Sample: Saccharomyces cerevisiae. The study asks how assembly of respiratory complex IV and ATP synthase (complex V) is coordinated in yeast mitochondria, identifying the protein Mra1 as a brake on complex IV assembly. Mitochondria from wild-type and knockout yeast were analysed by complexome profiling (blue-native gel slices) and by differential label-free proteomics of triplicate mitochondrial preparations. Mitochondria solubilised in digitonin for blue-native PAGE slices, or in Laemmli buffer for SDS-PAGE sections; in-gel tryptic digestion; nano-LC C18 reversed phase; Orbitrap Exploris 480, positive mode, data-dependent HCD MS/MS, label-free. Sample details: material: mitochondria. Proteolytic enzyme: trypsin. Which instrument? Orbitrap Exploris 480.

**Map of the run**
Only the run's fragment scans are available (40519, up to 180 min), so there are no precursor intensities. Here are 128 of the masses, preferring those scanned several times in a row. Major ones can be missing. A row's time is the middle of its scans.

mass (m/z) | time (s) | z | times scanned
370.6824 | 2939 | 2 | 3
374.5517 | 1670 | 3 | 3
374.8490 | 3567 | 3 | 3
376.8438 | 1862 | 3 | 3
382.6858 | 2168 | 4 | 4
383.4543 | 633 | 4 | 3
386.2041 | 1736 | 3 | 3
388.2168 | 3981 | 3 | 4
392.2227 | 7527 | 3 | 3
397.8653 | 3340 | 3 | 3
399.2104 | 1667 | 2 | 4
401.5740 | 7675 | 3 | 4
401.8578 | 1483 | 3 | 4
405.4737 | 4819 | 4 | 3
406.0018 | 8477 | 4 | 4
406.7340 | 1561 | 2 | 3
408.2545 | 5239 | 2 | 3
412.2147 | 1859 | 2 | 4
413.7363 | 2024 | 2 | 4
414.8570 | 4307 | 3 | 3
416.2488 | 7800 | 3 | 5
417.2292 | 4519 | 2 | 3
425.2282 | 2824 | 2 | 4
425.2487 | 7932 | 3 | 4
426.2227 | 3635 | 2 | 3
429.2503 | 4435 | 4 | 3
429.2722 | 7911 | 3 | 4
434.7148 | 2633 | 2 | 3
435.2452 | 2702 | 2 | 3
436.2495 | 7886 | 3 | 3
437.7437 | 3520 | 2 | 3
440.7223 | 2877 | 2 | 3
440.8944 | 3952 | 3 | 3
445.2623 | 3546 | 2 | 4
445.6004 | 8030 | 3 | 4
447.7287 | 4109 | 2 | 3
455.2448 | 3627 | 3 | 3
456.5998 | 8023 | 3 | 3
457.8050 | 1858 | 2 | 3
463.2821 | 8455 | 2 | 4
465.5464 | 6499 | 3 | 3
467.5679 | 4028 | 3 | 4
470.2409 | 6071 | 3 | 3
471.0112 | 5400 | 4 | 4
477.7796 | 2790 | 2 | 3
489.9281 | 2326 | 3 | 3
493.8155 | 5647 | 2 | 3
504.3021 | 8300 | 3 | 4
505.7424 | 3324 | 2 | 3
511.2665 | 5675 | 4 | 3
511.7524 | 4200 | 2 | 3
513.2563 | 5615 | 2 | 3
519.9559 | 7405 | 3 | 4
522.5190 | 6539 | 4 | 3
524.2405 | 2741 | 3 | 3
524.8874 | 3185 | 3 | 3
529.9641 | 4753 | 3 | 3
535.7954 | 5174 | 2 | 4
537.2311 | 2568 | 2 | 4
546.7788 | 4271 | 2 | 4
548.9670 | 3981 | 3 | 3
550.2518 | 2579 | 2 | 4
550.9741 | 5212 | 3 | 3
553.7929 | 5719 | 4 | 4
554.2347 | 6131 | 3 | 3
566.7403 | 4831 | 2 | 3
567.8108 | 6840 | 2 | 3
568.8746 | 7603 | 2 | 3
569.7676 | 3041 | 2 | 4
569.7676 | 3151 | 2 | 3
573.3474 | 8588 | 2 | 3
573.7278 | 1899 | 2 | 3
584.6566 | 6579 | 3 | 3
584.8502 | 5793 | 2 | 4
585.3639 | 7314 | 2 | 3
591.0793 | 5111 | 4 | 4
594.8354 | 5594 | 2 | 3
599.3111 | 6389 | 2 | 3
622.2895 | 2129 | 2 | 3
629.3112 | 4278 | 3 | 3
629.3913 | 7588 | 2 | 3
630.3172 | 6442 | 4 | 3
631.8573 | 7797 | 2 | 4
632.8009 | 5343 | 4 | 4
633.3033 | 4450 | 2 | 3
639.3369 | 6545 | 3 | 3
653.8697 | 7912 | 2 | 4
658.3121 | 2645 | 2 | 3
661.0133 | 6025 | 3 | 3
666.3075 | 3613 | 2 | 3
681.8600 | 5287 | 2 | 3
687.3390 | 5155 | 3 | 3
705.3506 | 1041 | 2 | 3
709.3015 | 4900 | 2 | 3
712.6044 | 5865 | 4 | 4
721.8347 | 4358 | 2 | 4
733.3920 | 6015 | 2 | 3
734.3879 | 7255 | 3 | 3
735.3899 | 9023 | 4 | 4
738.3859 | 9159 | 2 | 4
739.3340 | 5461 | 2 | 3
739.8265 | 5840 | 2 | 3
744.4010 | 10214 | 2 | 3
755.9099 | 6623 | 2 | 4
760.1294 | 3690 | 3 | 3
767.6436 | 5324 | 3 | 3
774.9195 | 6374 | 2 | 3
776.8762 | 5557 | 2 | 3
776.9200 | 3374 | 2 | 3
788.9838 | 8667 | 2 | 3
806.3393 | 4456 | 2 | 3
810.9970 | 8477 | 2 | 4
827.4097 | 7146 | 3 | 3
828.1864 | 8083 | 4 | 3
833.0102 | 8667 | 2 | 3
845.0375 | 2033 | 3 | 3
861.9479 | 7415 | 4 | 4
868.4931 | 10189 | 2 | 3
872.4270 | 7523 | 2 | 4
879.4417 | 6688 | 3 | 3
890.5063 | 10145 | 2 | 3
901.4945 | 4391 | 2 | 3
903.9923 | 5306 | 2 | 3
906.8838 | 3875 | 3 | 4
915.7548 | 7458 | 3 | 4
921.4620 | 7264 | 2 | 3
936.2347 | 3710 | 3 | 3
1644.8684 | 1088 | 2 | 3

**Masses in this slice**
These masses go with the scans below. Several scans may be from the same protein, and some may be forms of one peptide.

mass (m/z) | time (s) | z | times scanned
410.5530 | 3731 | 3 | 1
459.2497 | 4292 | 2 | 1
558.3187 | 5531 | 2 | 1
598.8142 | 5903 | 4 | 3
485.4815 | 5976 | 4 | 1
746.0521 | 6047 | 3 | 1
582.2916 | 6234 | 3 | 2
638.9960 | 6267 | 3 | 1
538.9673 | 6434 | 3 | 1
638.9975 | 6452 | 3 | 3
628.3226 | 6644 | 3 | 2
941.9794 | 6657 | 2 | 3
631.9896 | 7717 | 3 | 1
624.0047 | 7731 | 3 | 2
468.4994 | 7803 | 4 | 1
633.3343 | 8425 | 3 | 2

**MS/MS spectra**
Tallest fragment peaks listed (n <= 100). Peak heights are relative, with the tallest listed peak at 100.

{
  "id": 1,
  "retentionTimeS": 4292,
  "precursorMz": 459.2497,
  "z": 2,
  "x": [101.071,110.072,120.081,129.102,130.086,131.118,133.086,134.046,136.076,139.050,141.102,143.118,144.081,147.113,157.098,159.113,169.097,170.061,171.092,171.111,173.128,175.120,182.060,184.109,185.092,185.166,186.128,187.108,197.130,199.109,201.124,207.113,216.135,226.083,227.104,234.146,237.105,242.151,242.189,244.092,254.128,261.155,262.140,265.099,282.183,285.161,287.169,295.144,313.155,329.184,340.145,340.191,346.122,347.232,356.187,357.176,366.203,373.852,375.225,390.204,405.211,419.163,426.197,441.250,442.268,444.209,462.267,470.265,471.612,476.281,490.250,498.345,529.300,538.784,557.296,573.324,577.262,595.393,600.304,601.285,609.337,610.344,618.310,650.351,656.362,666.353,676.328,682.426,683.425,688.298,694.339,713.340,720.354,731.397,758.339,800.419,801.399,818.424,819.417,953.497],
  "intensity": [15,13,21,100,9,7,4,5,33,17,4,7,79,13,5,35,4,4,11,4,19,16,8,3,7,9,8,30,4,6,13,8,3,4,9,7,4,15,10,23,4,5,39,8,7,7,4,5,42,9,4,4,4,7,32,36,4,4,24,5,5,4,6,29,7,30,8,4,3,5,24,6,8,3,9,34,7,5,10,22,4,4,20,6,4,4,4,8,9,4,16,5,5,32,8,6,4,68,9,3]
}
Likeliest peptide: VSLQDIKD (prob. 0.99)
Source protein: Cytochrome b-c1 complex subunit 2, mitochondrial (QCR2, P07257)
Annotated peaks: 134.046 -> y1+; 262.140 -> y2+; 375.225 -> y3+; 490.250 -> y4+; 618.310 -> y5+; 731.397 -> y6+; 366.203 -> y6++; 818.424 -> y7+; 187.108 -> b2+; 656.362 -> b6+; 600.304 -> y5-H2O+; 601.285 -> y5-NH3+; 800.419 -> y7-H2O+; 801.399 -> y7-NH3+; 169.097 -> b2-H2O+; 282.183 -> b3-H2O+; 159.113 -> a2+; 329.184 -> internal SLQ; 357.176 -> internal LQD; 444.209 -> internal SLQD; 470.265 -> internal LQDI; 101.071 -> imm Q

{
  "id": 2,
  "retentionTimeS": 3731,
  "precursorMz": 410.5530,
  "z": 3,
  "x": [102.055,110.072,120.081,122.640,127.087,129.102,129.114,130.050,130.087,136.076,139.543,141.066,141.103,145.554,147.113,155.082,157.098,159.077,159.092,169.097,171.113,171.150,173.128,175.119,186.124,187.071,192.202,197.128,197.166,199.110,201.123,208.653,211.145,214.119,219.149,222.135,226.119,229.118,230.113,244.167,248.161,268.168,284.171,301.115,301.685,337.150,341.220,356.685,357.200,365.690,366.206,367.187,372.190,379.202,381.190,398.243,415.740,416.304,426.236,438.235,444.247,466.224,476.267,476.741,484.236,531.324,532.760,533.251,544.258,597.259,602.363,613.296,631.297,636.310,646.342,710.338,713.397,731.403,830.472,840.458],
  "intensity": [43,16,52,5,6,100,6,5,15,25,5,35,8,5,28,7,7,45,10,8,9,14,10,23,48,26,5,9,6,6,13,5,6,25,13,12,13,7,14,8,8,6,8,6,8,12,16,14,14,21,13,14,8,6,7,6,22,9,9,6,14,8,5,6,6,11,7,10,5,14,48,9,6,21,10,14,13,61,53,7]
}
Likeliest peptide: GENVVEADLKR (prob. 0.99)
Source protein: Cytochrome b-c1 complex subunit 2, mitochondrial (QCR2, P07257)
Annotated peaks: 175.119 -> y1+; 208.653 -> y3++; 531.324 -> y4+; 602.363 -> y5+; 301.685 -> y5++; 731.403 -> y6+; 366.206 -> y6++; 830.472 -> y7+; 415.740 -> y7++; 187.071 -> b2+; 301.115 -> b3+; 713.397 -> y6-H2O+; 357.200 -> y6-H2O++; 159.077 -> a2+; 102.055 -> imm E; 129.114 -> imm R

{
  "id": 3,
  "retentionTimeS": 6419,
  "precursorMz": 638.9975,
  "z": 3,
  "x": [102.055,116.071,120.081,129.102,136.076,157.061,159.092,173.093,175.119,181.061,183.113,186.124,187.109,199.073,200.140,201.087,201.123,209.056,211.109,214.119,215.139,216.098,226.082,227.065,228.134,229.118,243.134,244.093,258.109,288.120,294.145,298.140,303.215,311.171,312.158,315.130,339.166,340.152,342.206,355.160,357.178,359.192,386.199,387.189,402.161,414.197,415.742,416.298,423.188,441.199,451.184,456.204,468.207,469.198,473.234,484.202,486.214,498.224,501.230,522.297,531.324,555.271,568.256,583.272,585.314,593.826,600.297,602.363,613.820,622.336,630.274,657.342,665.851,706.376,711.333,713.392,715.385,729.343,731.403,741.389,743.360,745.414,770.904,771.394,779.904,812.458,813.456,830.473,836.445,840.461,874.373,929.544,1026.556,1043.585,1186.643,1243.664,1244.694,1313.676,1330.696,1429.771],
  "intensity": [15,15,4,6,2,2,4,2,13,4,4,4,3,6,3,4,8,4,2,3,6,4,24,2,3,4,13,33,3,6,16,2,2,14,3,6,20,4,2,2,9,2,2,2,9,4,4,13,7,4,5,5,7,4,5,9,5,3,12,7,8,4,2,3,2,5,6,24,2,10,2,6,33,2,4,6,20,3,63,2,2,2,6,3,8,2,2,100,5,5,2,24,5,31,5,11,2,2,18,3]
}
Compared with scan 2, the neutral mass is about 685.33 Da heavier. Shared peaks include that scan's y1+, y4+, y5+, y6+, y7+ and y7++.
Likeliest peptide: ENLEVSGE(+14.02)NVVEADLKR (prob. 0.90)
Source protein: Cytochrome b-c1 complex subunit 2, mitochondrial (QCR2, P07257)
Annotated peaks: 175.119 -> y1+; 303.215 -> y2+; 416.298 -> y3+; 531.324 -> y4+; 602.363 -> y5+; 731.403 -> y6+; 830.473 -> y7+; 415.742 -> y7++; 929.544 -> y8+; 1043.585 -> y9+; 522.297 -> y9++; 1186.643 -> y10+; 593.826 -> y10++; 1243.664 -> y11+; 622.336 -> y11++; 1330.696 -> y12+; 665.851 -> y12++; 1429.771 -> y13+; 715.385 -> y13++; 779.904 -> y14++; 836.445 -> y15++; 244.093 -> b2+; 357.178 -> b3+; 486.214 -> b4+; 729.343 -> b7+; 200.140 -> y3-NH3++; 713.392 -> y6-H2O+; 812.458 -> y7-H2O+; 1026.556 -> y9-NH3+; 585.314 -> y10-NH3++; 613.820 -> y11-NH3++; 1313.676 -> y12-NH3+; 657.342 -> y12-NH3++; 706.376 -> y13-H2O++; 770.904 -> y14-H2O++; 771.394 -> y14-NH3++; 226.082 -> b2-H2O+; 227.065 -> b2-NH3+; 339.166 -> b3-H2O+; 340.152 -> b3-NH3+; 468.207 -> b4-H2O+; 469.198 -> b4-NH3+; 568.256 -> b5-NH3+; 711.333 -> b7-H2O+; 102.055 -> a1+; 216.098 -> a2+; 173.093 -> internal GE(+14.02)-CO; 186.124 -> internal NV-CO; 187.109 -> internal VS; 201.087 -> internal GE(+14.02); 201.123 -> internal EV-CO; 211.109 -> internal EV-H2O; 214.119 -> internal NV; 215.139 -> internal LE-CO; 228.134 -> internal NL; 229.118 -> internal EV; 243.134 -> internal LE; 258.109 -> internal E(+14.02)N; 288.120 -> internal SGE(+14.02); 315.130 -> internal GE(+14.02)N; 387.189 -> internal VSGE(+14.02); 402.161 -> internal SGE(+14.02)N; 414.197 -> internal GE(+14.02)NV

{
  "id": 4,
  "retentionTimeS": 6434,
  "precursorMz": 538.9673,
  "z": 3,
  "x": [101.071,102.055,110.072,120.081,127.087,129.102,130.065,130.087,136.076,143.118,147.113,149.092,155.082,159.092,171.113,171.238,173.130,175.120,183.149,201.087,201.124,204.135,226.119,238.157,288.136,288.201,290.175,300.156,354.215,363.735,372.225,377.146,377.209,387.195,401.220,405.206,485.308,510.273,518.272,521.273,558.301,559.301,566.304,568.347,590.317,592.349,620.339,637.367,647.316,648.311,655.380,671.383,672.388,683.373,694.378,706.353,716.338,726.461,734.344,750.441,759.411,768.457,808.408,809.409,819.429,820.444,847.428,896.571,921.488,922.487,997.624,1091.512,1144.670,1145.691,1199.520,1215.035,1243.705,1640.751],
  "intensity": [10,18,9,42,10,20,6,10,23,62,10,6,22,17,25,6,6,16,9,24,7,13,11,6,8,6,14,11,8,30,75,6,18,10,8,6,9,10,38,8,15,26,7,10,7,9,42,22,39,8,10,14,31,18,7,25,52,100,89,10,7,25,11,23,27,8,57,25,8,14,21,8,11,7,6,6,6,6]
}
Likeliest peptide: RFVDESLLST(-18.01)LPAGK (prob. 0.75); alternatively RFVDESLLS(-18.01)TLPAGK (prob. 0.15)
These differ only in where the modification sits.
Source protein: Cytochrome b-c1 complex subunit 2, mitochondrial (QCR2, P07257)
Annotated peaks under the best match: 147.113 -> y1+; 204.135 -> y2+; 372.225 -> y4+; 485.308 -> y5+; 568.347 -> y6+; 655.380 -> y7+; 768.457 -> y8+; 518.272 -> b4+; 647.316 -> b5+; 734.344 -> b6+; 847.428 -> b7+; 129.102 -> y1-H2O+; 130.087 -> y1-NH3+; 354.215 -> y4-H2O+; 637.367 -> y7-H2O+; 716.338 -> b6-H2O+; 706.353 -> a6+; 226.119 -> internal PAG; 102.055 -> imm E; 120.081 -> imm F

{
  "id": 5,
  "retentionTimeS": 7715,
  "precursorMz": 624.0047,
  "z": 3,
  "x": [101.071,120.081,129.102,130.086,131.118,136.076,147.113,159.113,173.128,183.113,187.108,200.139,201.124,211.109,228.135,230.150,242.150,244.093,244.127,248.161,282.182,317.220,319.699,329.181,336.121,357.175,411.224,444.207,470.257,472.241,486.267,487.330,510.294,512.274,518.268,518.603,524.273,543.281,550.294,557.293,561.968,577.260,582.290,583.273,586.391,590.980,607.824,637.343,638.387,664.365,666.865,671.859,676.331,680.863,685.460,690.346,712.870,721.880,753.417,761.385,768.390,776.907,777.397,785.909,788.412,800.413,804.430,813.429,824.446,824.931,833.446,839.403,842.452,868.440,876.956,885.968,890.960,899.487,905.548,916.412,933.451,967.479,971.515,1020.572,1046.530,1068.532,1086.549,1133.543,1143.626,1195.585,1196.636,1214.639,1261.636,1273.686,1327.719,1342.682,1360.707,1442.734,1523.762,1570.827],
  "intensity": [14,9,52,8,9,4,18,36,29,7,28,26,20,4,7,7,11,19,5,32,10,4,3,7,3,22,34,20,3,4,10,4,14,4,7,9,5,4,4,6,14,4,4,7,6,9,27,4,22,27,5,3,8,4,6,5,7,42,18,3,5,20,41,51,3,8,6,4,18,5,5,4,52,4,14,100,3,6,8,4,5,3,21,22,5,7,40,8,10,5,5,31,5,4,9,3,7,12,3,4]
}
Compared with scan 1, this peptide measures about 952.51 Da heavier. Recurring here: scan 1's b2+. Shifted by that mass: that scan's y1+ to 1086.549 (y9+ here), y2+ to 1214.639 (y10+ here), y3+ to 1327.719 (y11+ here), y4+ to 1442.734 (y12+ here), y5+ to 1570.827 (y13+ here).
Likeliest peptide: VSLQDIKDFADKVYTK (prob. 0.99)
Source protein: Cytochrome b-c1 complex subunit 2, mitochondrial (QCR2, P07257)
Annotated peaks: 147.113 -> y1+; 248.161 -> y2+; 411.224 -> y3+; 510.294 -> y4+; 638.387 -> y5+; 319.699 -> y5++; 753.417 -> y6+; 824.446 -> y7+; 971.515 -> y8+; 486.267 -> y8++; 1086.549 -> y9+; 1214.639 -> y10+; 607.824 -> y10++; 1327.719 -> y11+; 664.365 -> y11++; 1442.734 -> y12+; 721.880 -> y12++; 1570.827 -> y13+; 785.909 -> y13++; 524.273 -> y13+++; 842.452 -> y14++; 561.968 -> y14+++; 885.968 -> y15++; 590.980 -> y15+++; 187.108 -> b2+; 543.281 -> b5+; 899.487 -> b8+; 1360.707 -> b12+; 680.863 -> b12++; 129.102 -> y1-H2O+; 130.086 -> y1-NH3+; 230.150 -> y2-H2O+; 1068.532 -> y9-H2O+; 1196.636 -> y10-H2O+; 712.870 -> y12-H2O++; 776.907 -> y13-H2O++; 777.397 -> y13-NH3++; 833.446 -> y14-H2O++; 876.956 -> y15-H2O++; 282.182 -> b3-H2O+; 550.294 -> b10-H2O++; 1342.682 -> b12-H2O+; 671.859 -> b12-H2O++; 159.113 -> a2+; 173.128 -> internal SL-CO; 183.113 -> internal SL-H2O; 201.124 -> internal SL; 242.150 -> internal LQ; 244.093 -> internal QD; 244.127 -> internal KD; 329.181 -> internal SLQ; 357.175 -> internal LQD; 444.207 -> internal SLQD; 472.241 -> internal DIKD; 101.071 -> imm Q; 120.081 -> imm F; 136.076 -> imm Y

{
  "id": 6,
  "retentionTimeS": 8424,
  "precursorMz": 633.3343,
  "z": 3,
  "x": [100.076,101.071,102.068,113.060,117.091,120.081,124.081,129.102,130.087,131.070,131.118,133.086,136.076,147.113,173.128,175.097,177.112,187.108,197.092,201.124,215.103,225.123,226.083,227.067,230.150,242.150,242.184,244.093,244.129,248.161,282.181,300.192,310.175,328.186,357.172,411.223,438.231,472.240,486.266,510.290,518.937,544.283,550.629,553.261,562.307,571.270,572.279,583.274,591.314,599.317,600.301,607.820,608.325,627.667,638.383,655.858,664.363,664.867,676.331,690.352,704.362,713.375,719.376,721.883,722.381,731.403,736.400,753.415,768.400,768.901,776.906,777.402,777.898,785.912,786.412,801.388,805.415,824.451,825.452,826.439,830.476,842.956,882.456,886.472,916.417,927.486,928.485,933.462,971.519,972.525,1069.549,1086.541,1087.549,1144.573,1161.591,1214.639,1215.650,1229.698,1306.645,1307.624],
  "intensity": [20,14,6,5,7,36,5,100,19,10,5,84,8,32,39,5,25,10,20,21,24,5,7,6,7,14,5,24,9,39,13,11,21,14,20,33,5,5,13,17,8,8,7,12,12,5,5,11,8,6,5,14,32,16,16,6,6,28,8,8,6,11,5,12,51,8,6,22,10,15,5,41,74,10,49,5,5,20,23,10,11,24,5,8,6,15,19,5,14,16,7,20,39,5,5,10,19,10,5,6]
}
Compared with scan 5, this peptide measures about 27.99 Da heavier. Recurring here: scan 5's y8+, y8++, y9+, y10+, y10++, y11++, y12++ and y13++. Shifted by that mass: scan 5's b2+ to 215.103, b5+ to 571.270, b8+ to 927.486.
Likeliest peptide: (+27.99)-VSLQDIKDFADKVYTK (prob. 0.75); alternatively VS(+27.99)LQDIKDFADKVYTK (prob. 0.10)
These differ only in where the modification sits.
Source protein: Cytochrome b-c1 complex subunit 2, mitochondrial (QCR2, P07257)
Annotated peaks under the best match: 147.113 -> y1+; 248.161 -> y2+; 411.223 -> y3+; 510.290 -> y4+; 638.383 -> y5+; 753.415 -> y6+; 824.451 -> y7+; 971.519 -> y8+; 486.266 -> y8++; 1086.541 -> y9+; 1214.639 -> y10+; 607.820 -> y10++; 664.363 -> y11++; 721.883 -> y12++; 785.912 -> y13++; 215.103 -> b2+; 328.186 -> b3+; 571.270 -> b5+; 927.486 -> b8+; 129.102 -> y1-H2O+; 130.087 -> y1-NH3+; 230.150 -> y2-H2O+; 599.317 -> y10-NH3++; 655.858 -> y11-NH3++; 713.375 -> y12-NH3++; 776.906 -> y13-H2O++; 777.402 -> y13-NH3++; 197.092 -> b2-H2O+; 310.175 -> b3-H2O+; 438.231 -> b4-H2O+; 553.261 -> b5-H2O+; 100.076 -> a1+; 187.108 -> a2+; 300.192 -> a3+; 627.667 -> prec-NH3+++; 472.240 -> internal DIKD; 101.071 -> imm Q; 120.081 -> imm F; 136.076 -> imm Y; 777.898 -> y13-NH3++ iso1; 972.525 -> y8+ iso1

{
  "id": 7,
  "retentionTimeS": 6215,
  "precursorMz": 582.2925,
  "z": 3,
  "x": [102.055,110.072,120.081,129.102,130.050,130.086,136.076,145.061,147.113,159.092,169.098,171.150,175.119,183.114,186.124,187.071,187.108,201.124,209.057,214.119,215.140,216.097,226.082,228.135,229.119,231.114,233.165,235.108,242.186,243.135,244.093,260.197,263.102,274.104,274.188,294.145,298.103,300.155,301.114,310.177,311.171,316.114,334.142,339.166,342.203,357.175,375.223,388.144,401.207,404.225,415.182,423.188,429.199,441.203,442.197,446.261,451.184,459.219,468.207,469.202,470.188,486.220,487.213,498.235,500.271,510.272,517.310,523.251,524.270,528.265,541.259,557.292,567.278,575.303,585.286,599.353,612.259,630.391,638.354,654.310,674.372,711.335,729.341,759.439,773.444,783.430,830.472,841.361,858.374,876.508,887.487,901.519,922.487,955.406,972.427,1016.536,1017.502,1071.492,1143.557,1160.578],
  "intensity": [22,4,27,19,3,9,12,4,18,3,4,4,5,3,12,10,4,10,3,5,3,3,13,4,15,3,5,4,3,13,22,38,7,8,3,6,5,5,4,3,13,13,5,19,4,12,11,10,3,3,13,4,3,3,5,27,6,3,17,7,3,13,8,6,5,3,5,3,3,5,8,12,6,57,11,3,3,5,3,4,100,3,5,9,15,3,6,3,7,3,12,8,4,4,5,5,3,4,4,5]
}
Relative to scan 3, the neutral mass is about 170.11 Da lighter. The peaks in common include scan 3's b2+, b3+, b4+ and b7+. Shifted by that mass: that scan's y12+ to 1160.578 (y11+ here).
Likeliest peptide: ENLEVSGENVVEADLK (prob. 0.99)
Source protein: Cytochrome b-c1 complex subunit 2, mitochondrial (QCR2, P07257)
Annotated peaks: 147.113 -> y1+; 260.197 -> y2+; 375.223 -> y3+; 446.261 -> y4+; 575.303 -> y5+; 674.372 -> y6+; 773.444 -> y7+; 887.487 -> y8+; 1160.578 -> y11+; 244.093 -> b2+; 357.175 -> b3+; 486.220 -> b4+; 585.286 -> b5+; 729.341 -> b7+; 972.427 -> b9+; 1071.492 -> b10+; 129.102 -> y1-H2O+; 130.086 -> y1-NH3+; 242.186 -> y2-H2O+; 557.292 -> y5-H2O+; 1143.557 -> y11-NH3+; 226.082 -> b2-H2O+; 339.166 -> b3-H2O+; 468.207 -> b4-H2O+; 567.278 -> b5-H2O+; 654.310 -> b6-H2O+; 711.335 -> b7-H2O+; 841.361 -> b8-NH3+; 955.406 -> b9-NH3+; 102.055 -> a1+; 216.097 -> a2+; 145.061 -> internal SG; 169.098 -> internal VS-H2O; 186.124 -> internal NV-CO; 187.071 -> internal GE; 187.108 -> internal VS; 201.124 -> internal EV-CO; 214.119 -> internal NV; 215.140 -> internal LE-CO; 228.135 -> internal NL; 229.119 -> internal EV; 243.135 -> internal LE; 274.104 -> internal SGE; 298.103 -> internal EAD-H2O; 300.155 -> internal VEA; 301.114 -> internal GEN; 316.114 -> internal EAD; 342.203 -> internal LEV; 388.144 -> internal SGEN; 415.182 -> internal VEAD; 429.199 -> internal EADL

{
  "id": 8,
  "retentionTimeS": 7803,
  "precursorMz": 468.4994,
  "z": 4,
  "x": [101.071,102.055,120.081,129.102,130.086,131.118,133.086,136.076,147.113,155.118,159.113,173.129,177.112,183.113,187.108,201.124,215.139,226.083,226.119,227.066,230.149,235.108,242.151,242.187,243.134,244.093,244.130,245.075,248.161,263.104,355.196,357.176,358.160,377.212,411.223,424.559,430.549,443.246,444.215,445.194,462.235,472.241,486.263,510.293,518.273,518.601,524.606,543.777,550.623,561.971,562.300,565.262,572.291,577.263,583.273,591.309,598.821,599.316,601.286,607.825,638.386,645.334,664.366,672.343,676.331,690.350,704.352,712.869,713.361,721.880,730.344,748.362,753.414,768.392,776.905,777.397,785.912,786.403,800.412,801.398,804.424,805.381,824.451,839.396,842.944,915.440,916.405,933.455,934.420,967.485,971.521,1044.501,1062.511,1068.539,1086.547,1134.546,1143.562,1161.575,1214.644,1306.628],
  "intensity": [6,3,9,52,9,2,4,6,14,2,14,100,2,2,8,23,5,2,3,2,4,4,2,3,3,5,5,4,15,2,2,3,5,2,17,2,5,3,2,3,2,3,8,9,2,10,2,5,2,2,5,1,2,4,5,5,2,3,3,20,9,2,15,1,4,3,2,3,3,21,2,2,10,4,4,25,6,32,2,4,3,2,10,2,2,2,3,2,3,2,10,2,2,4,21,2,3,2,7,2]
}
Compared with scan 5, the neutral mass is about 0.98 Da heavier. Shared peaks include scan 5's y7+, y8+, y8++, y9+, y10+, y10++, y11++ and y12++. Moved by the same mass, divided by the ion's charge: scan 5's y13++ to 786.403, y13+++ to 524.606, y14++ to 842.944, y14+++ to 562.300, y15+++ to 591.309.
Likeliest peptide: VSLQ(+0.98)DIKDFADKVYTK (prob. 0.95)
Source protein: Cytochrome b-c1 complex subunit 2, mitochondrial (QCR2, P07257)
Annotated peaks: 147.113 -> y1+; 248.161 -> y2+; 411.223 -> y3+; 510.293 -> y4+; 638.386 -> y5+; 753.414 -> y6+; 377.212 -> y6++; 824.451 -> y7+; 971.521 -> y8+; 486.263 -> y8++; 1086.547 -> y9+; 543.777 -> y9++; 1214.644 -> y10+; 607.825 -> y10++; 664.366 -> y11++; 443.246 -> y11+++; 721.880 -> y12++; 786.403 -> y13++; 524.606 -> y13+++; 842.944 -> y14++; 562.300 -> y14+++; 591.309 -> y15+++; 187.108 -> b2+; 129.102 -> y1-H2O+; 130.086 -> y1-NH3+; 230.149 -> y2-H2O+; 1068.539 -> y9-H2O+; 598.821 -> y10-H2O++; 599.316 -> y10-NH3++; 712.869 -> y12-H2O++; 713.361 -> y12-NH3++; 777.397 -> y13-H2O++; 672.343 -> b12-H2O++; 159.113 -> a2+; 173.129 -> internal SL-CO; 183.113 -> internal SL-H2O; 201.124 -> internal SL; 215.139 -> internal LQ(+0.98)-CO; 235.108 -> internal DF-CO; 242.187 -> internal IK; 243.134 -> internal LQ(+0.98); 244.130 -> internal KD; 245.075 -> internal Q(+0.98)D; 263.104 -> internal DF; 358.160 -> internal LQ(+0.98)D; 445.194 -> internal SLQ(+0.98)D; 462.235 -> internal KDFA; 472.241 -> internal DIKD; 120.081 -> imm F; 136.076 -> imm Y

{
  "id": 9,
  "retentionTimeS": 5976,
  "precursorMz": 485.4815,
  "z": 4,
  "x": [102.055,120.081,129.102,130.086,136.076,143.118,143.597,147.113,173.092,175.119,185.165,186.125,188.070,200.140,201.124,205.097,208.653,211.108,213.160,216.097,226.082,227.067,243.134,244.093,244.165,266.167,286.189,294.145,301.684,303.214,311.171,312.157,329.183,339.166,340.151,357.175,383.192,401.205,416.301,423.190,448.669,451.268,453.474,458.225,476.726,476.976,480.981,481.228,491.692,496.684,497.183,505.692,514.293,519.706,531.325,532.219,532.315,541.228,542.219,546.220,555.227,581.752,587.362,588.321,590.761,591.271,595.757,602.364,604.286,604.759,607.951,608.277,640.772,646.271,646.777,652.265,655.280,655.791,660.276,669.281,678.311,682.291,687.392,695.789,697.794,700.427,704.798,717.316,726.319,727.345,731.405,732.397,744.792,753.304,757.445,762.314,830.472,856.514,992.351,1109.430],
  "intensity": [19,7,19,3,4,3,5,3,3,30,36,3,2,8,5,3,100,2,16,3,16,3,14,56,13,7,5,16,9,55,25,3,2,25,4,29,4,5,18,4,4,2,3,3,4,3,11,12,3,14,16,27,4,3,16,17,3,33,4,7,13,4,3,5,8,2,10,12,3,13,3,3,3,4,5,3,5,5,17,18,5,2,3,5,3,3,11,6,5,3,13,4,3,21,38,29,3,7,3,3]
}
Relative to scan 3, the neutral mass is about 23.93 Da heavier. Recurring here: scan 3's b3+, y1+, y2+, y3+, y4+, y5+, y6+ and y7+. Shifted by that mass, divided by the ion's charge: that scan's y13++ to 727.345.
Likeliest peptide: ENLEVSGENVVEADLKR with a calcium ion in place of two protons (+37.947 Da); the site is not settled (prob. 0.90)
Source protein: Cytochrome b-c1 complex subunit 2, mitochondrial (QCR2, P07257)
Annotated peaks: 175.119 -> y1+; 303.214 -> y2+; 416.301 -> y3+; 208.653 -> y3++; 531.325 -> y4+; 266.167 -> y4++; 602.364 -> y5+; 301.684 -> y5++; 731.405 -> y6+; 830.472 -> y7+; 727.345 -> y13++; 244.093 -> b2+; 357.175 -> b3+; 1109.430 -> b10+; 286.189 -> y2-NH3+; 143.597 -> y2-NH3++; 200.140 -> y3-NH3++; 514.293 -> y4-NH3+; 226.082 -> b2-H2O+; 227.067 -> b2-NH3+; 339.166 -> b3-H2O+; 340.151 -> b3-NH3+; 102.055 -> a1+; 216.097 -> a2+; 329.183 -> a3+; 480.981 -> prec-H2O++++; 481.228 -> prec-NH3++++; 243.134 -> internal LE

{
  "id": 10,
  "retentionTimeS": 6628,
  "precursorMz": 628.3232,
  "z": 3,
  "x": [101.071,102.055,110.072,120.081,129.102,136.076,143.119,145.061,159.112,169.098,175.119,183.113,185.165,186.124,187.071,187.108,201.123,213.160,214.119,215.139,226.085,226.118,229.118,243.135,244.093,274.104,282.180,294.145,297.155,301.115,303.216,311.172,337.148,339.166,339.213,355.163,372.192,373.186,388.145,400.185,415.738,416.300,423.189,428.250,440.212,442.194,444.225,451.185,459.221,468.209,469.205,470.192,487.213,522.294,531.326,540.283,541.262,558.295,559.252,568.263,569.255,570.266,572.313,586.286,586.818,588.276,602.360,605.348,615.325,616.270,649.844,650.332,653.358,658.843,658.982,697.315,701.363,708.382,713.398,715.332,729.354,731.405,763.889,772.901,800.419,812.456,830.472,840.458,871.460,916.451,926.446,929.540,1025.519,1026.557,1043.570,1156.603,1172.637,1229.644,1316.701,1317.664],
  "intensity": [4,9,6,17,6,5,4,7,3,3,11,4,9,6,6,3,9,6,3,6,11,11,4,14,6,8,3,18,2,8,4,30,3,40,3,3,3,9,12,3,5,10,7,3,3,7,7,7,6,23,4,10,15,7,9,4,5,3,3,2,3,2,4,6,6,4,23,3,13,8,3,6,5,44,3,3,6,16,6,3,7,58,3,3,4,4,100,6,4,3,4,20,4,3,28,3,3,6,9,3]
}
Compared with scan 3, this peptide measures about 32.02 Da lighter. Shared peaks include that scan's y4+, y5+, y6+, y7+, y7++, y8+, y9+ and y9++.
Likeliest peptide: (-18.01)-ENLEVSGENVVEADLKR (prob. 0.70)
Source protein: Cytochrome b-c1 complex subunit 2, mitochondrial (QCR2, P07257), if the peptide is right
Annotated peaks: 175.119 -> y1+; 303.216 -> y2+; 416.300 -> y3+; 531.326 -> y4+; 602.360 -> y5+; 731.405 -> y6+; 830.472 -> y7+; 415.738 -> y7++; 929.540 -> y8+; 1043.570 -> y9+; 522.294 -> y9++; 1172.637 -> y10+; 586.818 -> y10++; 1229.644 -> y11+; 615.325 -> y11++; 1316.701 -> y12+; 658.843 -> y12++; 708.382 -> y13++; 772.901 -> y14++; 226.085 -> b2+; 339.166 -> b3+; 468.209 -> b4+; 713.398 -> y6-H2O+; 812.456 -> y7-H2O+; 1026.557 -> y9-NH3+; 649.844 -> y12-H2O++; 650.332 -> y12-NH3++; 763.889 -> y14-H2O++; 451.185 -> b4-NH3+; 311.172 -> a3+; 440.212 -> a4+; 145.061 -> internal SG; 159.112 -> internal VS-CO; 169.098 -> internal VS-H2O; 186.124 -> internal NV-CO; 187.071 -> internal GE; 187.108 -> internal VS; 201.123 -> internal EV-CO; 214.119 -> internal NV; 215.139 -> internal LE-CO; 229.118 -> internal EV; 243.135 -> internal LE; 244.093 -> internal EN; 274.104 -> internal SGE; 301.115 -> internal GEN; 388.145 -> internal SGEN; 400.185 -> internal GENV; 428.250 -> internal ADLK; 102.055 -> imm E

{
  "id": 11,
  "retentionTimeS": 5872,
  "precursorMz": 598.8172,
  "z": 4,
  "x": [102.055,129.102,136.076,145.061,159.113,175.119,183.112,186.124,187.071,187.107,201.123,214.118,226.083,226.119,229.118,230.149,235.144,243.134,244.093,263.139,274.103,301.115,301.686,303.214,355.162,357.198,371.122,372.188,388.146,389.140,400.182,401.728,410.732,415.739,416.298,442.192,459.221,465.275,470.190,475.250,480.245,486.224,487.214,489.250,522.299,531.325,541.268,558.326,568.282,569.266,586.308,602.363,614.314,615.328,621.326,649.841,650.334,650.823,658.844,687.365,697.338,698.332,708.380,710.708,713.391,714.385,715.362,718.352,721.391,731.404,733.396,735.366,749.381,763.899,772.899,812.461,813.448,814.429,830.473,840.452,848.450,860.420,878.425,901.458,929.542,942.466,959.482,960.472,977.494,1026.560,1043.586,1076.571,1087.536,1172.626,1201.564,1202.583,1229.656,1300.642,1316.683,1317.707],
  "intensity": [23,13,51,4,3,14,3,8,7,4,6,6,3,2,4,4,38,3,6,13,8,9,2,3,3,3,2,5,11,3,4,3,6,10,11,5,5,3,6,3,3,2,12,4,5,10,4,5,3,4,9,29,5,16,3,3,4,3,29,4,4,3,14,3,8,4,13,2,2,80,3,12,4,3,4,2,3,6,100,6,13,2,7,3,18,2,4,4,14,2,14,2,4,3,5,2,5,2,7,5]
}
Against scan 2, this peptide measures about 1162.60 Da heavier. Shared peaks include that scan's y1+, y4+, y5+, y5++, y6+, y7+ and y7++.
Likeliest peptide: VYTKENLEVSGENVVEADLKR (prob. 0.99)
Source protein: Cytochrome b-c1 complex subunit 2, mitochondrial (QCR2, P07257)
Annotated peaks: 175.119 -> y1+; 303.214 -> y2+; 416.298 -> y3+; 531.325 -> y4+; 602.363 -> y5+; 301.686 -> y5++; 731.404 -> y6+; 830.473 -> y7+; 415.739 -> y7++; 929.542 -> y8+; 465.275 -> y8++; 1043.586 -> y9+; 522.299 -> y9++; 1172.626 -> y10+; 1229.656 -> y11+; 615.328 -> y11++; 1316.683 -> y12+; 658.844 -> y12++; 708.380 -> y13++; 772.899 -> y14++; 710.708 -> y19+++; 263.139 -> b2+; 621.326 -> b5+; 735.366 -> b6+; 848.450 -> b7+; 977.494 -> b8+; 489.250 -> b8++; 1076.571 -> b9+; 713.391 -> y6-H2O+; 714.385 -> y6-NH3+; 357.198 -> y6-H2O++; 812.461 -> y7-H2O+; 813.448 -> y7-NH3+; 1026.560 -> y9-NH3+; 649.841 -> y12-H2O++; 650.334 -> y12-NH3++; 763.899 -> y14-H2O++; 942.466 -> y17-NH3++; 475.250 -> b4-NH3+; 959.482 -> b8-H2O+; 960.472 -> b8-NH3+; 480.245 -> b8-H2O++; 235.144 -> a2+; 145.061 -> internal SG; 159.113 -> internal VS-CO; 186.124 -> internal NV-CO; 187.071 -> internal GE; 187.107 -> internal VS; 201.123 -> internal EV-CO; 214.118 -> internal NV; 226.083 -> internal EN-H2O; 229.118 -> internal EV; 230.149 -> internal TK; 243.134 -> internal LE; 244.093 -> internal EN; 274.103 -> internal SGE; 301.115 -> internal GEN; 372.188 -> internal KEN; 388.146 -> internal SGEN; 400.182 -> internal GENV; 102.055 -> imm E; 136.076 -> imm Y

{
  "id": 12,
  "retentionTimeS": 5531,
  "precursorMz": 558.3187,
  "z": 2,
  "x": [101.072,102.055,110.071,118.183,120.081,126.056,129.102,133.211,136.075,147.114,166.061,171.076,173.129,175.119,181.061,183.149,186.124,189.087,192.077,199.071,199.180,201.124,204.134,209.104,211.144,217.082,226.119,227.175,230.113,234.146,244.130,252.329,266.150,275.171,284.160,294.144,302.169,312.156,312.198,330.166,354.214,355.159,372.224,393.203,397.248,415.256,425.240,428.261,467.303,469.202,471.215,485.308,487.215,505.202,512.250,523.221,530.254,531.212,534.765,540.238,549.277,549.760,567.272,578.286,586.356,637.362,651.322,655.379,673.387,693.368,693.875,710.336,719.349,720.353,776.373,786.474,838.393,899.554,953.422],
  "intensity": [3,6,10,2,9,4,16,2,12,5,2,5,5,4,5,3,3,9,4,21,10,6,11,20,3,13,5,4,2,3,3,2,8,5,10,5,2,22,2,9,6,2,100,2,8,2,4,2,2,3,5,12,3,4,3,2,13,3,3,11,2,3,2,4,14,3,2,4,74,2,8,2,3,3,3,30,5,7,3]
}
Likeliest peptide: ESLLSTLPAGK (prob. 0.99)
Source protein: Cytochrome b-c1 complex subunit 2, mitochondrial (QCR2, P07257)
Annotated peaks: 147.114 -> y1+; 204.134 -> y2+; 275.171 -> y3+; 372.224 -> y4+; 485.308 -> y5+; 586.356 -> y6+; 673.387 -> y7+; 786.474 -> y8+; 899.554 -> y9+; 217.082 -> b2+; 330.166 -> b3+; 129.102 -> y1-H2O+; 186.124 -> y2-H2O+; 354.214 -> y4-H2O+; 655.379 -> y7-H2O+; 199.071 -> b2-H2O+; 312.156 -> b3-H2O+; 425.240 -> b4-H2O+; 102.055 -> a1+; 189.087 -> a2+; 302.169 -> a3+; 173.129 -> internal SL-CO; 183.149 -> internal LP-CO; 199.180 -> internal LL-CO; 201.124 -> internal SL; 211.144 -> internal LP; 226.119 -> internal PAG; 227.175 -> internal LL; 415.256 -> internal LLST

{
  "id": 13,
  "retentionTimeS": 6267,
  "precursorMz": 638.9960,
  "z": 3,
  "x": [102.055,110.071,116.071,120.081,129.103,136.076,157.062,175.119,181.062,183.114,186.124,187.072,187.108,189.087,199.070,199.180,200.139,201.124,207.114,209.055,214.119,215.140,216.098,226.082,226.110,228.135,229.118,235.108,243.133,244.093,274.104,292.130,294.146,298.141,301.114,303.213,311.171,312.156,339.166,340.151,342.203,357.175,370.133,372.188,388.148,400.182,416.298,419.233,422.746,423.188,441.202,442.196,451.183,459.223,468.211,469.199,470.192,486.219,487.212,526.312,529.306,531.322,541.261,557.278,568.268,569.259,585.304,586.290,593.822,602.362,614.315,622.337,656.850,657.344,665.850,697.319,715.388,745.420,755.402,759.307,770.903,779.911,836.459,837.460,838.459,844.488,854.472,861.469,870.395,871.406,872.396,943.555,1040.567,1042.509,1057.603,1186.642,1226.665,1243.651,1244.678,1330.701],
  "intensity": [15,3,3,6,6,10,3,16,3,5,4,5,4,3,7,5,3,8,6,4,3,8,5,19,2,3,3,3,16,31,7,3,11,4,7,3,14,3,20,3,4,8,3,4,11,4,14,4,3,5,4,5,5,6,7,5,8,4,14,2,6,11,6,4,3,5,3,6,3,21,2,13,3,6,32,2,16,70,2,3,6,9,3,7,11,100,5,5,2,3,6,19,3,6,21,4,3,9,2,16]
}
The same precursor as scan 3, but 3 min earlier. A modification may sit on another residue here, which would move the fragments between the two sites. The peaks in common include scan 3's y10++, y11+, y11++, y12+, y12++, y13++, y14++ and y15++.
Likeliest peptide: ENLEVSGENVVE(+14.02)ADLKR (prob. 0.90)
Source protein: Cytochrome b-c1 complex subunit 2, mitochondrial (QCR2, P07257)
Annotated peaks: 175.119 -> y1+; 303.213 -> y2+; 416.298 -> y3+; 531.322 -> y4+; 602.362 -> y5+; 745.420 -> y6+; 844.488 -> y7+; 422.746 -> y7++; 943.555 -> y8+; 1057.603 -> y9+; 529.306 -> y9++; 1186.642 -> y10+; 593.822 -> y10++; 1243.651 -> y11+; 622.337 -> y11++; 1330.701 -> y12+; 665.850 -> y12++; 715.388 -> y13++; 779.911 -> y14++; 836.459 -> y15++; 244.093 -> b2+; 357.175 -> b3+; 486.219 -> b4+; 200.139 -> y3-NH3++; 1040.567 -> y9-NH3+; 585.304 -> y10-NH3++; 656.850 -> y12-H2O++; 657.344 -> y12-NH3++; 770.903 -> y14-H2O++; 226.082 -> b2-H2O+; 339.166 -> b3-H2O+; 340.151 -> b3-NH3+; 468.211 -> b4-H2O+; 469.199 -> b4-NH3+; 568.268 -> b5-NH3+; 102.055 -> a1+; 216.098 -> a2+; 186.124 -> internal NV-CO; 187.072 -> internal GE; 187.108 -> internal VS; 201.124 -> internal EV-CO; 214.119 -> internal NV; 215.140 -> internal LE-CO; 228.135 -> internal NL; 229.118 -> internal EV; 243.133 -> internal LE; 274.104 -> internal SGE; 301.114 -> internal GEN; 342.203 -> internal LEV; 388.148 -> internal SGEN; 400.182 -> internal GENV

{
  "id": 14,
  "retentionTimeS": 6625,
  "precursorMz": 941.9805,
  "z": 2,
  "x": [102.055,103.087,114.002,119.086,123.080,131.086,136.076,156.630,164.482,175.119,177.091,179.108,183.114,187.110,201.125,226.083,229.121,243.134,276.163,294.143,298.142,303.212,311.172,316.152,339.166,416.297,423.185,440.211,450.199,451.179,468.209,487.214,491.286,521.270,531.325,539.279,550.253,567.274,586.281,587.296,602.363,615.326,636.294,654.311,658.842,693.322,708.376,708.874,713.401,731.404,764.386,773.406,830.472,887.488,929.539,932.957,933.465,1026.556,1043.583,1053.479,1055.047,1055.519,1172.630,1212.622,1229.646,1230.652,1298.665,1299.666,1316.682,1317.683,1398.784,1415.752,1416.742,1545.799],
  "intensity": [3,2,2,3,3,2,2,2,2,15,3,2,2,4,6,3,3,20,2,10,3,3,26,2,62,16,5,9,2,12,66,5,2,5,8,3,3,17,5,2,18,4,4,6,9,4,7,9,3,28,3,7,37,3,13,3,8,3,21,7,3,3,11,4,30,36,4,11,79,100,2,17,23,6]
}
Relative to scan 13, the neutral mass is about 32.02 Da lighter. Recurring here: scan 13's y1+, y2+, y3+, y4+ and y5+.
Likeliest peptide: (-18.01)-ENLEVSGENVVEADLKR (prob. 0.75)
Source protein: Cytochrome b-c1 complex subunit 2, mitochondrial (QCR2, P07257), if the peptide is right
Annotated peaks: 175.119 -> y1+; 303.212 -> y2+; 416.297 -> y3+; 531.325 -> y4+; 602.363 -> y5+; 731.404 -> y6+; 830.472 -> y7+; 929.539 -> y8+; 1043.583 -> y9+; 1172.630 -> y10+; 1229.646 -> y11+; 615.326 -> y11++; 1316.682 -> y12+; 658.842 -> y12++; 1415.752 -> y13+; 708.376 -> y13++; 226.083 -> b2+; 339.166 -> b3+; 468.209 -> b4+; 567.274 -> b5+; 654.311 -> b6+; 1053.479 -> b10+; 713.401 -> y6-H2O+; 1026.556 -> y9-NH3+; 1212.622 -> y11-NH3+; 1298.665 -> y12-H2O+; 1299.666 -> y12-NH3+; 764.386 -> y14-NH3++; 450.199 -> b4-H2O+; 451.179 -> b4-NH3+; 550.253 -> b5-NH3+; 636.294 -> b6-H2O+; 693.322 -> b7-H2O+; 311.172 -> a3+; 440.211 -> a4+; 539.279 -> a5+; 933.465 -> prec-NH3++; 187.110 -> internal VS; 243.134 -> internal LE; 298.142 -> internal EVS-H2O; 316.152 -> internal EVS; 102.055 -> imm E; 708.874 -> y13++ iso1; 1230.652 -> y11+ iso1; 1317.683 -> y12+ iso1

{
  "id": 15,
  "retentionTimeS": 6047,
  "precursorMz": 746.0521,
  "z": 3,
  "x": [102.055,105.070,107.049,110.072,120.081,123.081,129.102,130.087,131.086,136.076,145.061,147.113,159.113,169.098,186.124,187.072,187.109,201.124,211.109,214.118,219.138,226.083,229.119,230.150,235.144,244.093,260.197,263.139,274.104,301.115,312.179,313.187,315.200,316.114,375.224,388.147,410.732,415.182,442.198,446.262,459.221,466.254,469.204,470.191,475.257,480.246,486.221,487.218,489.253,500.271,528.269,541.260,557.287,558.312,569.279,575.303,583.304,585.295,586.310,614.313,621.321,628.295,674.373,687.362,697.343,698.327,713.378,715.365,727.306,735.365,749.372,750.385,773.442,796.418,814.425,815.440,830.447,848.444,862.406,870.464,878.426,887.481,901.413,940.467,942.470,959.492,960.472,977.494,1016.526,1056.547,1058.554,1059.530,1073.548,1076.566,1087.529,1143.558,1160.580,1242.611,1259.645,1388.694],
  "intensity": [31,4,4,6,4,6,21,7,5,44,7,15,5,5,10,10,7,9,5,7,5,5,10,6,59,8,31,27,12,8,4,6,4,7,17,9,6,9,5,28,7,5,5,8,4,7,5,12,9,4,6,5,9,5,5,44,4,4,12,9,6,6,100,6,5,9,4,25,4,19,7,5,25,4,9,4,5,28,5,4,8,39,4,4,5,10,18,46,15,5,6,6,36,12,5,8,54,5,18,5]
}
Against scan 11, the neutral mass is about 156.11 Da lighter. Shared peaks include scan 11's b2+, b5+, b6+, b7+, b8+, b8++ and b9+. Moved by the same mass: scan 11's y2+ to 147.113 (y1+ here), y3+ to 260.197 (y2+ here), y4+ to 375.224 (y3+ here), y5+ to 446.262 (y4+ here), y6+ to 575.303 (y5+ here).
Likeliest peptide: VYTKENLEVSGENVVEADLK (prob. 0.99)
Source protein: Cytochrome b-c1 complex subunit 2, mitochondrial (QCR2, P07257)
Annotated peaks: 147.113 -> y1+; 260.197 -> y2+; 375.224 -> y3+; 446.262 -> y4+; 575.303 -> y5+; 674.373 -> y6+; 773.442 -> y7+; 887.481 -> y8+; 1016.526 -> y9+; 1073.548 -> y10+; 1160.580 -> y11+; 1259.645 -> y12+; 1388.694 -> y13+; 263.139 -> b2+; 621.321 -> b5+; 735.365 -> b6+; 848.444 -> b7+; 977.494 -> b8+; 489.253 -> b8++; 1076.566 -> b9+; 129.102 -> y1-H2O+; 130.087 -> y1-NH3+; 557.287 -> y5-H2O+; 870.464 -> y8-NH3+; 528.269 -> y10-H2O++; 1143.558 -> y11-NH3+; 1242.611 -> y12-NH3+; 475.257 -> b4-NH3+; 830.447 -> b7-H2O+; 959.492 -> b8-H2O+; 960.472 -> b8-NH3+; 480.246 -> b8-H2O++; 1058.554 -> b9-H2O+; 1059.530 -> b9-NH3+; 235.144 -> a2+; 145.061 -> internal SG; 159.113 -> internal VS-CO; 169.098 -> internal VS-H2O; 186.124 -> internal NV-CO; 187.072 -> internal GE; 187.109 -> internal VS; 201.124 -> internal EV-CO; 211.109 -> internal EV-H2O; 214.118 -> internal NV; 226.083 -> internal EN-H2O; 229.119 -> internal EV; 230.150 -> internal TK; 244.093 -> internal EN; 274.104 -> internal SGE; 301.115 -> internal GEN; 313.187 -> internal NVV; 316.114 -> internal EAD; 388.147 -> internal SGEN; 415.182 -> internal VEAD; 486.221 -> internal ENLE; 102.055 -> imm E; 136.076 -> imm Y

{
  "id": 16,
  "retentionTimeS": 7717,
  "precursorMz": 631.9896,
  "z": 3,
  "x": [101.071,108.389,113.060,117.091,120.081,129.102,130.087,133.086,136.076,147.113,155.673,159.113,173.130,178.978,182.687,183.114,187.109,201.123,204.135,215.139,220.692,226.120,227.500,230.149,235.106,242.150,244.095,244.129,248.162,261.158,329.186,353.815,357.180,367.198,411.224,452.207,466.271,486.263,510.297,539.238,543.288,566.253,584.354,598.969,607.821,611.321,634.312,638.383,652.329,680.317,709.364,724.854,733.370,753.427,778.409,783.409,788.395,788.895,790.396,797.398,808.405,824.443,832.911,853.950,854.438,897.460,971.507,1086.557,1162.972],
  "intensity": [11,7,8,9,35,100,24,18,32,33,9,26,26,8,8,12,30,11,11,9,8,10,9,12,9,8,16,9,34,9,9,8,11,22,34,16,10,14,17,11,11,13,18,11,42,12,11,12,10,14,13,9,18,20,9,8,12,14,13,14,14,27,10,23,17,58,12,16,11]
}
Relative to scan 5, this peptide measures about 23.95 Da heavier. Shared peaks include scan 5's y4+, y5+, y6+, y7+, y8+, y8++, y9+ and y10++. Moved by the same mass, divided by the ion's charge: scan 5's y14++ to 854.438, y15+++ to 598.969.
Likeliest peptide: VSLQDIKDFADKVYTK with an aluminium ion in place of three protons (+23.958 Da); the site is not settled (prob. 0.90)
Source protein: Cytochrome b-c1 complex subunit 2, mitochondrial (QCR2, P07257)
Annotated peaks: 147.113 -> y1+; 248.162 -> y2+; 411.224 -> y3+; 510.297 -> y4+; 638.383 -> y5+; 753.427 -> y6+; 824.443 -> y7+; 971.507 -> y8+; 486.263 -> y8++; 1086.557 -> y9+; 607.821 -> y10++; 854.438 -> y14++; 598.969 -> y15+++; 187.109 -> b2+; 680.317 -> b6+; 808.405 -> b7+; 129.102 -> y1-H2O+; 130.087 -> y1-NH3+; 230.149 -> y2-H2O+; 724.854 -> y12-H2O++; 788.895 -> y13-H2O++; 790.396 -> b7-H2O+; 733.370 -> b13-H2O++; 159.113 -> a2+; 173.130 -> internal SL-CO; 183.114 -> internal SL-H2O; 201.123 -> internal SL; 242.150 -> internal LQ; 244.129 -> internal KD; 101.071 -> imm Q; 120.081 -> imm F; 136.076 -> imm Y

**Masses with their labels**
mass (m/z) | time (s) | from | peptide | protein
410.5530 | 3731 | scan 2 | GENVVEADLKR | QCR2
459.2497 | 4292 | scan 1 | VSLQDIKD | QCR2
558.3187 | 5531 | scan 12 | ESLLSTLPAGK | QCR2
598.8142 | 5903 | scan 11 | VYTKENLEVSGENVVEADLKR | QCR2
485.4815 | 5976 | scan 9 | ENLEVSGENVVEADLKR with a calcium ion in place of two protons (+37.947 Da); the site is not settled | QCR2
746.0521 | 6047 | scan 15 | VYTKENLEVSGENVVEADLK | QCR2
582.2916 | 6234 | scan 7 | ENLEVSGENVVEADLK | QCR2
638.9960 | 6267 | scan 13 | ENLEVSGENVVE(+14.02)ADLKR | QCR2
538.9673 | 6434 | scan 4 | RFVDESLLST(-18.01)LPAGK (site uncertain) | QCR2
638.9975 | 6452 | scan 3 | ENLEVSGE(+14.02)NVVEADLKR | QCR2
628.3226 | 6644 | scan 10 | (-18.01)-ENLEVSGENVVEADLKR (uncertain) | QCR2, if the peptide is right
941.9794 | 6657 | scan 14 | (-18.01)-ENLEVSGENVVEADLKR (uncertain) | QCR2, if the peptide is right
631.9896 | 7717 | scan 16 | VSLQDIKDFADKVYTK and an aluminium ion in place of three protons (+23.958 Da), position not fixed by the fragments | QCR2
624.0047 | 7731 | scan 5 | VSLQDIKDFADKVYTK | QCR2
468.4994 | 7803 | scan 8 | VSLQ(+0.98)DIKDFADKVYTK | QCR2
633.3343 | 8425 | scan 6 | (+27.99)-VSLQDIKDFADKVYTK (site uncertain) | QCR2

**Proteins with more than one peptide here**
- Scans 1, 2, 3, 4, 5, 6, 7, 8, 9, 11, 12, 13, 15 and 16: 9 peptides of Cytochrome b-c1 complex subunit 2, mitochondrial (QCR2, P07257). These scans cover residues 167-213 of its 368 residues. Scans 10 and 14 may belong here too.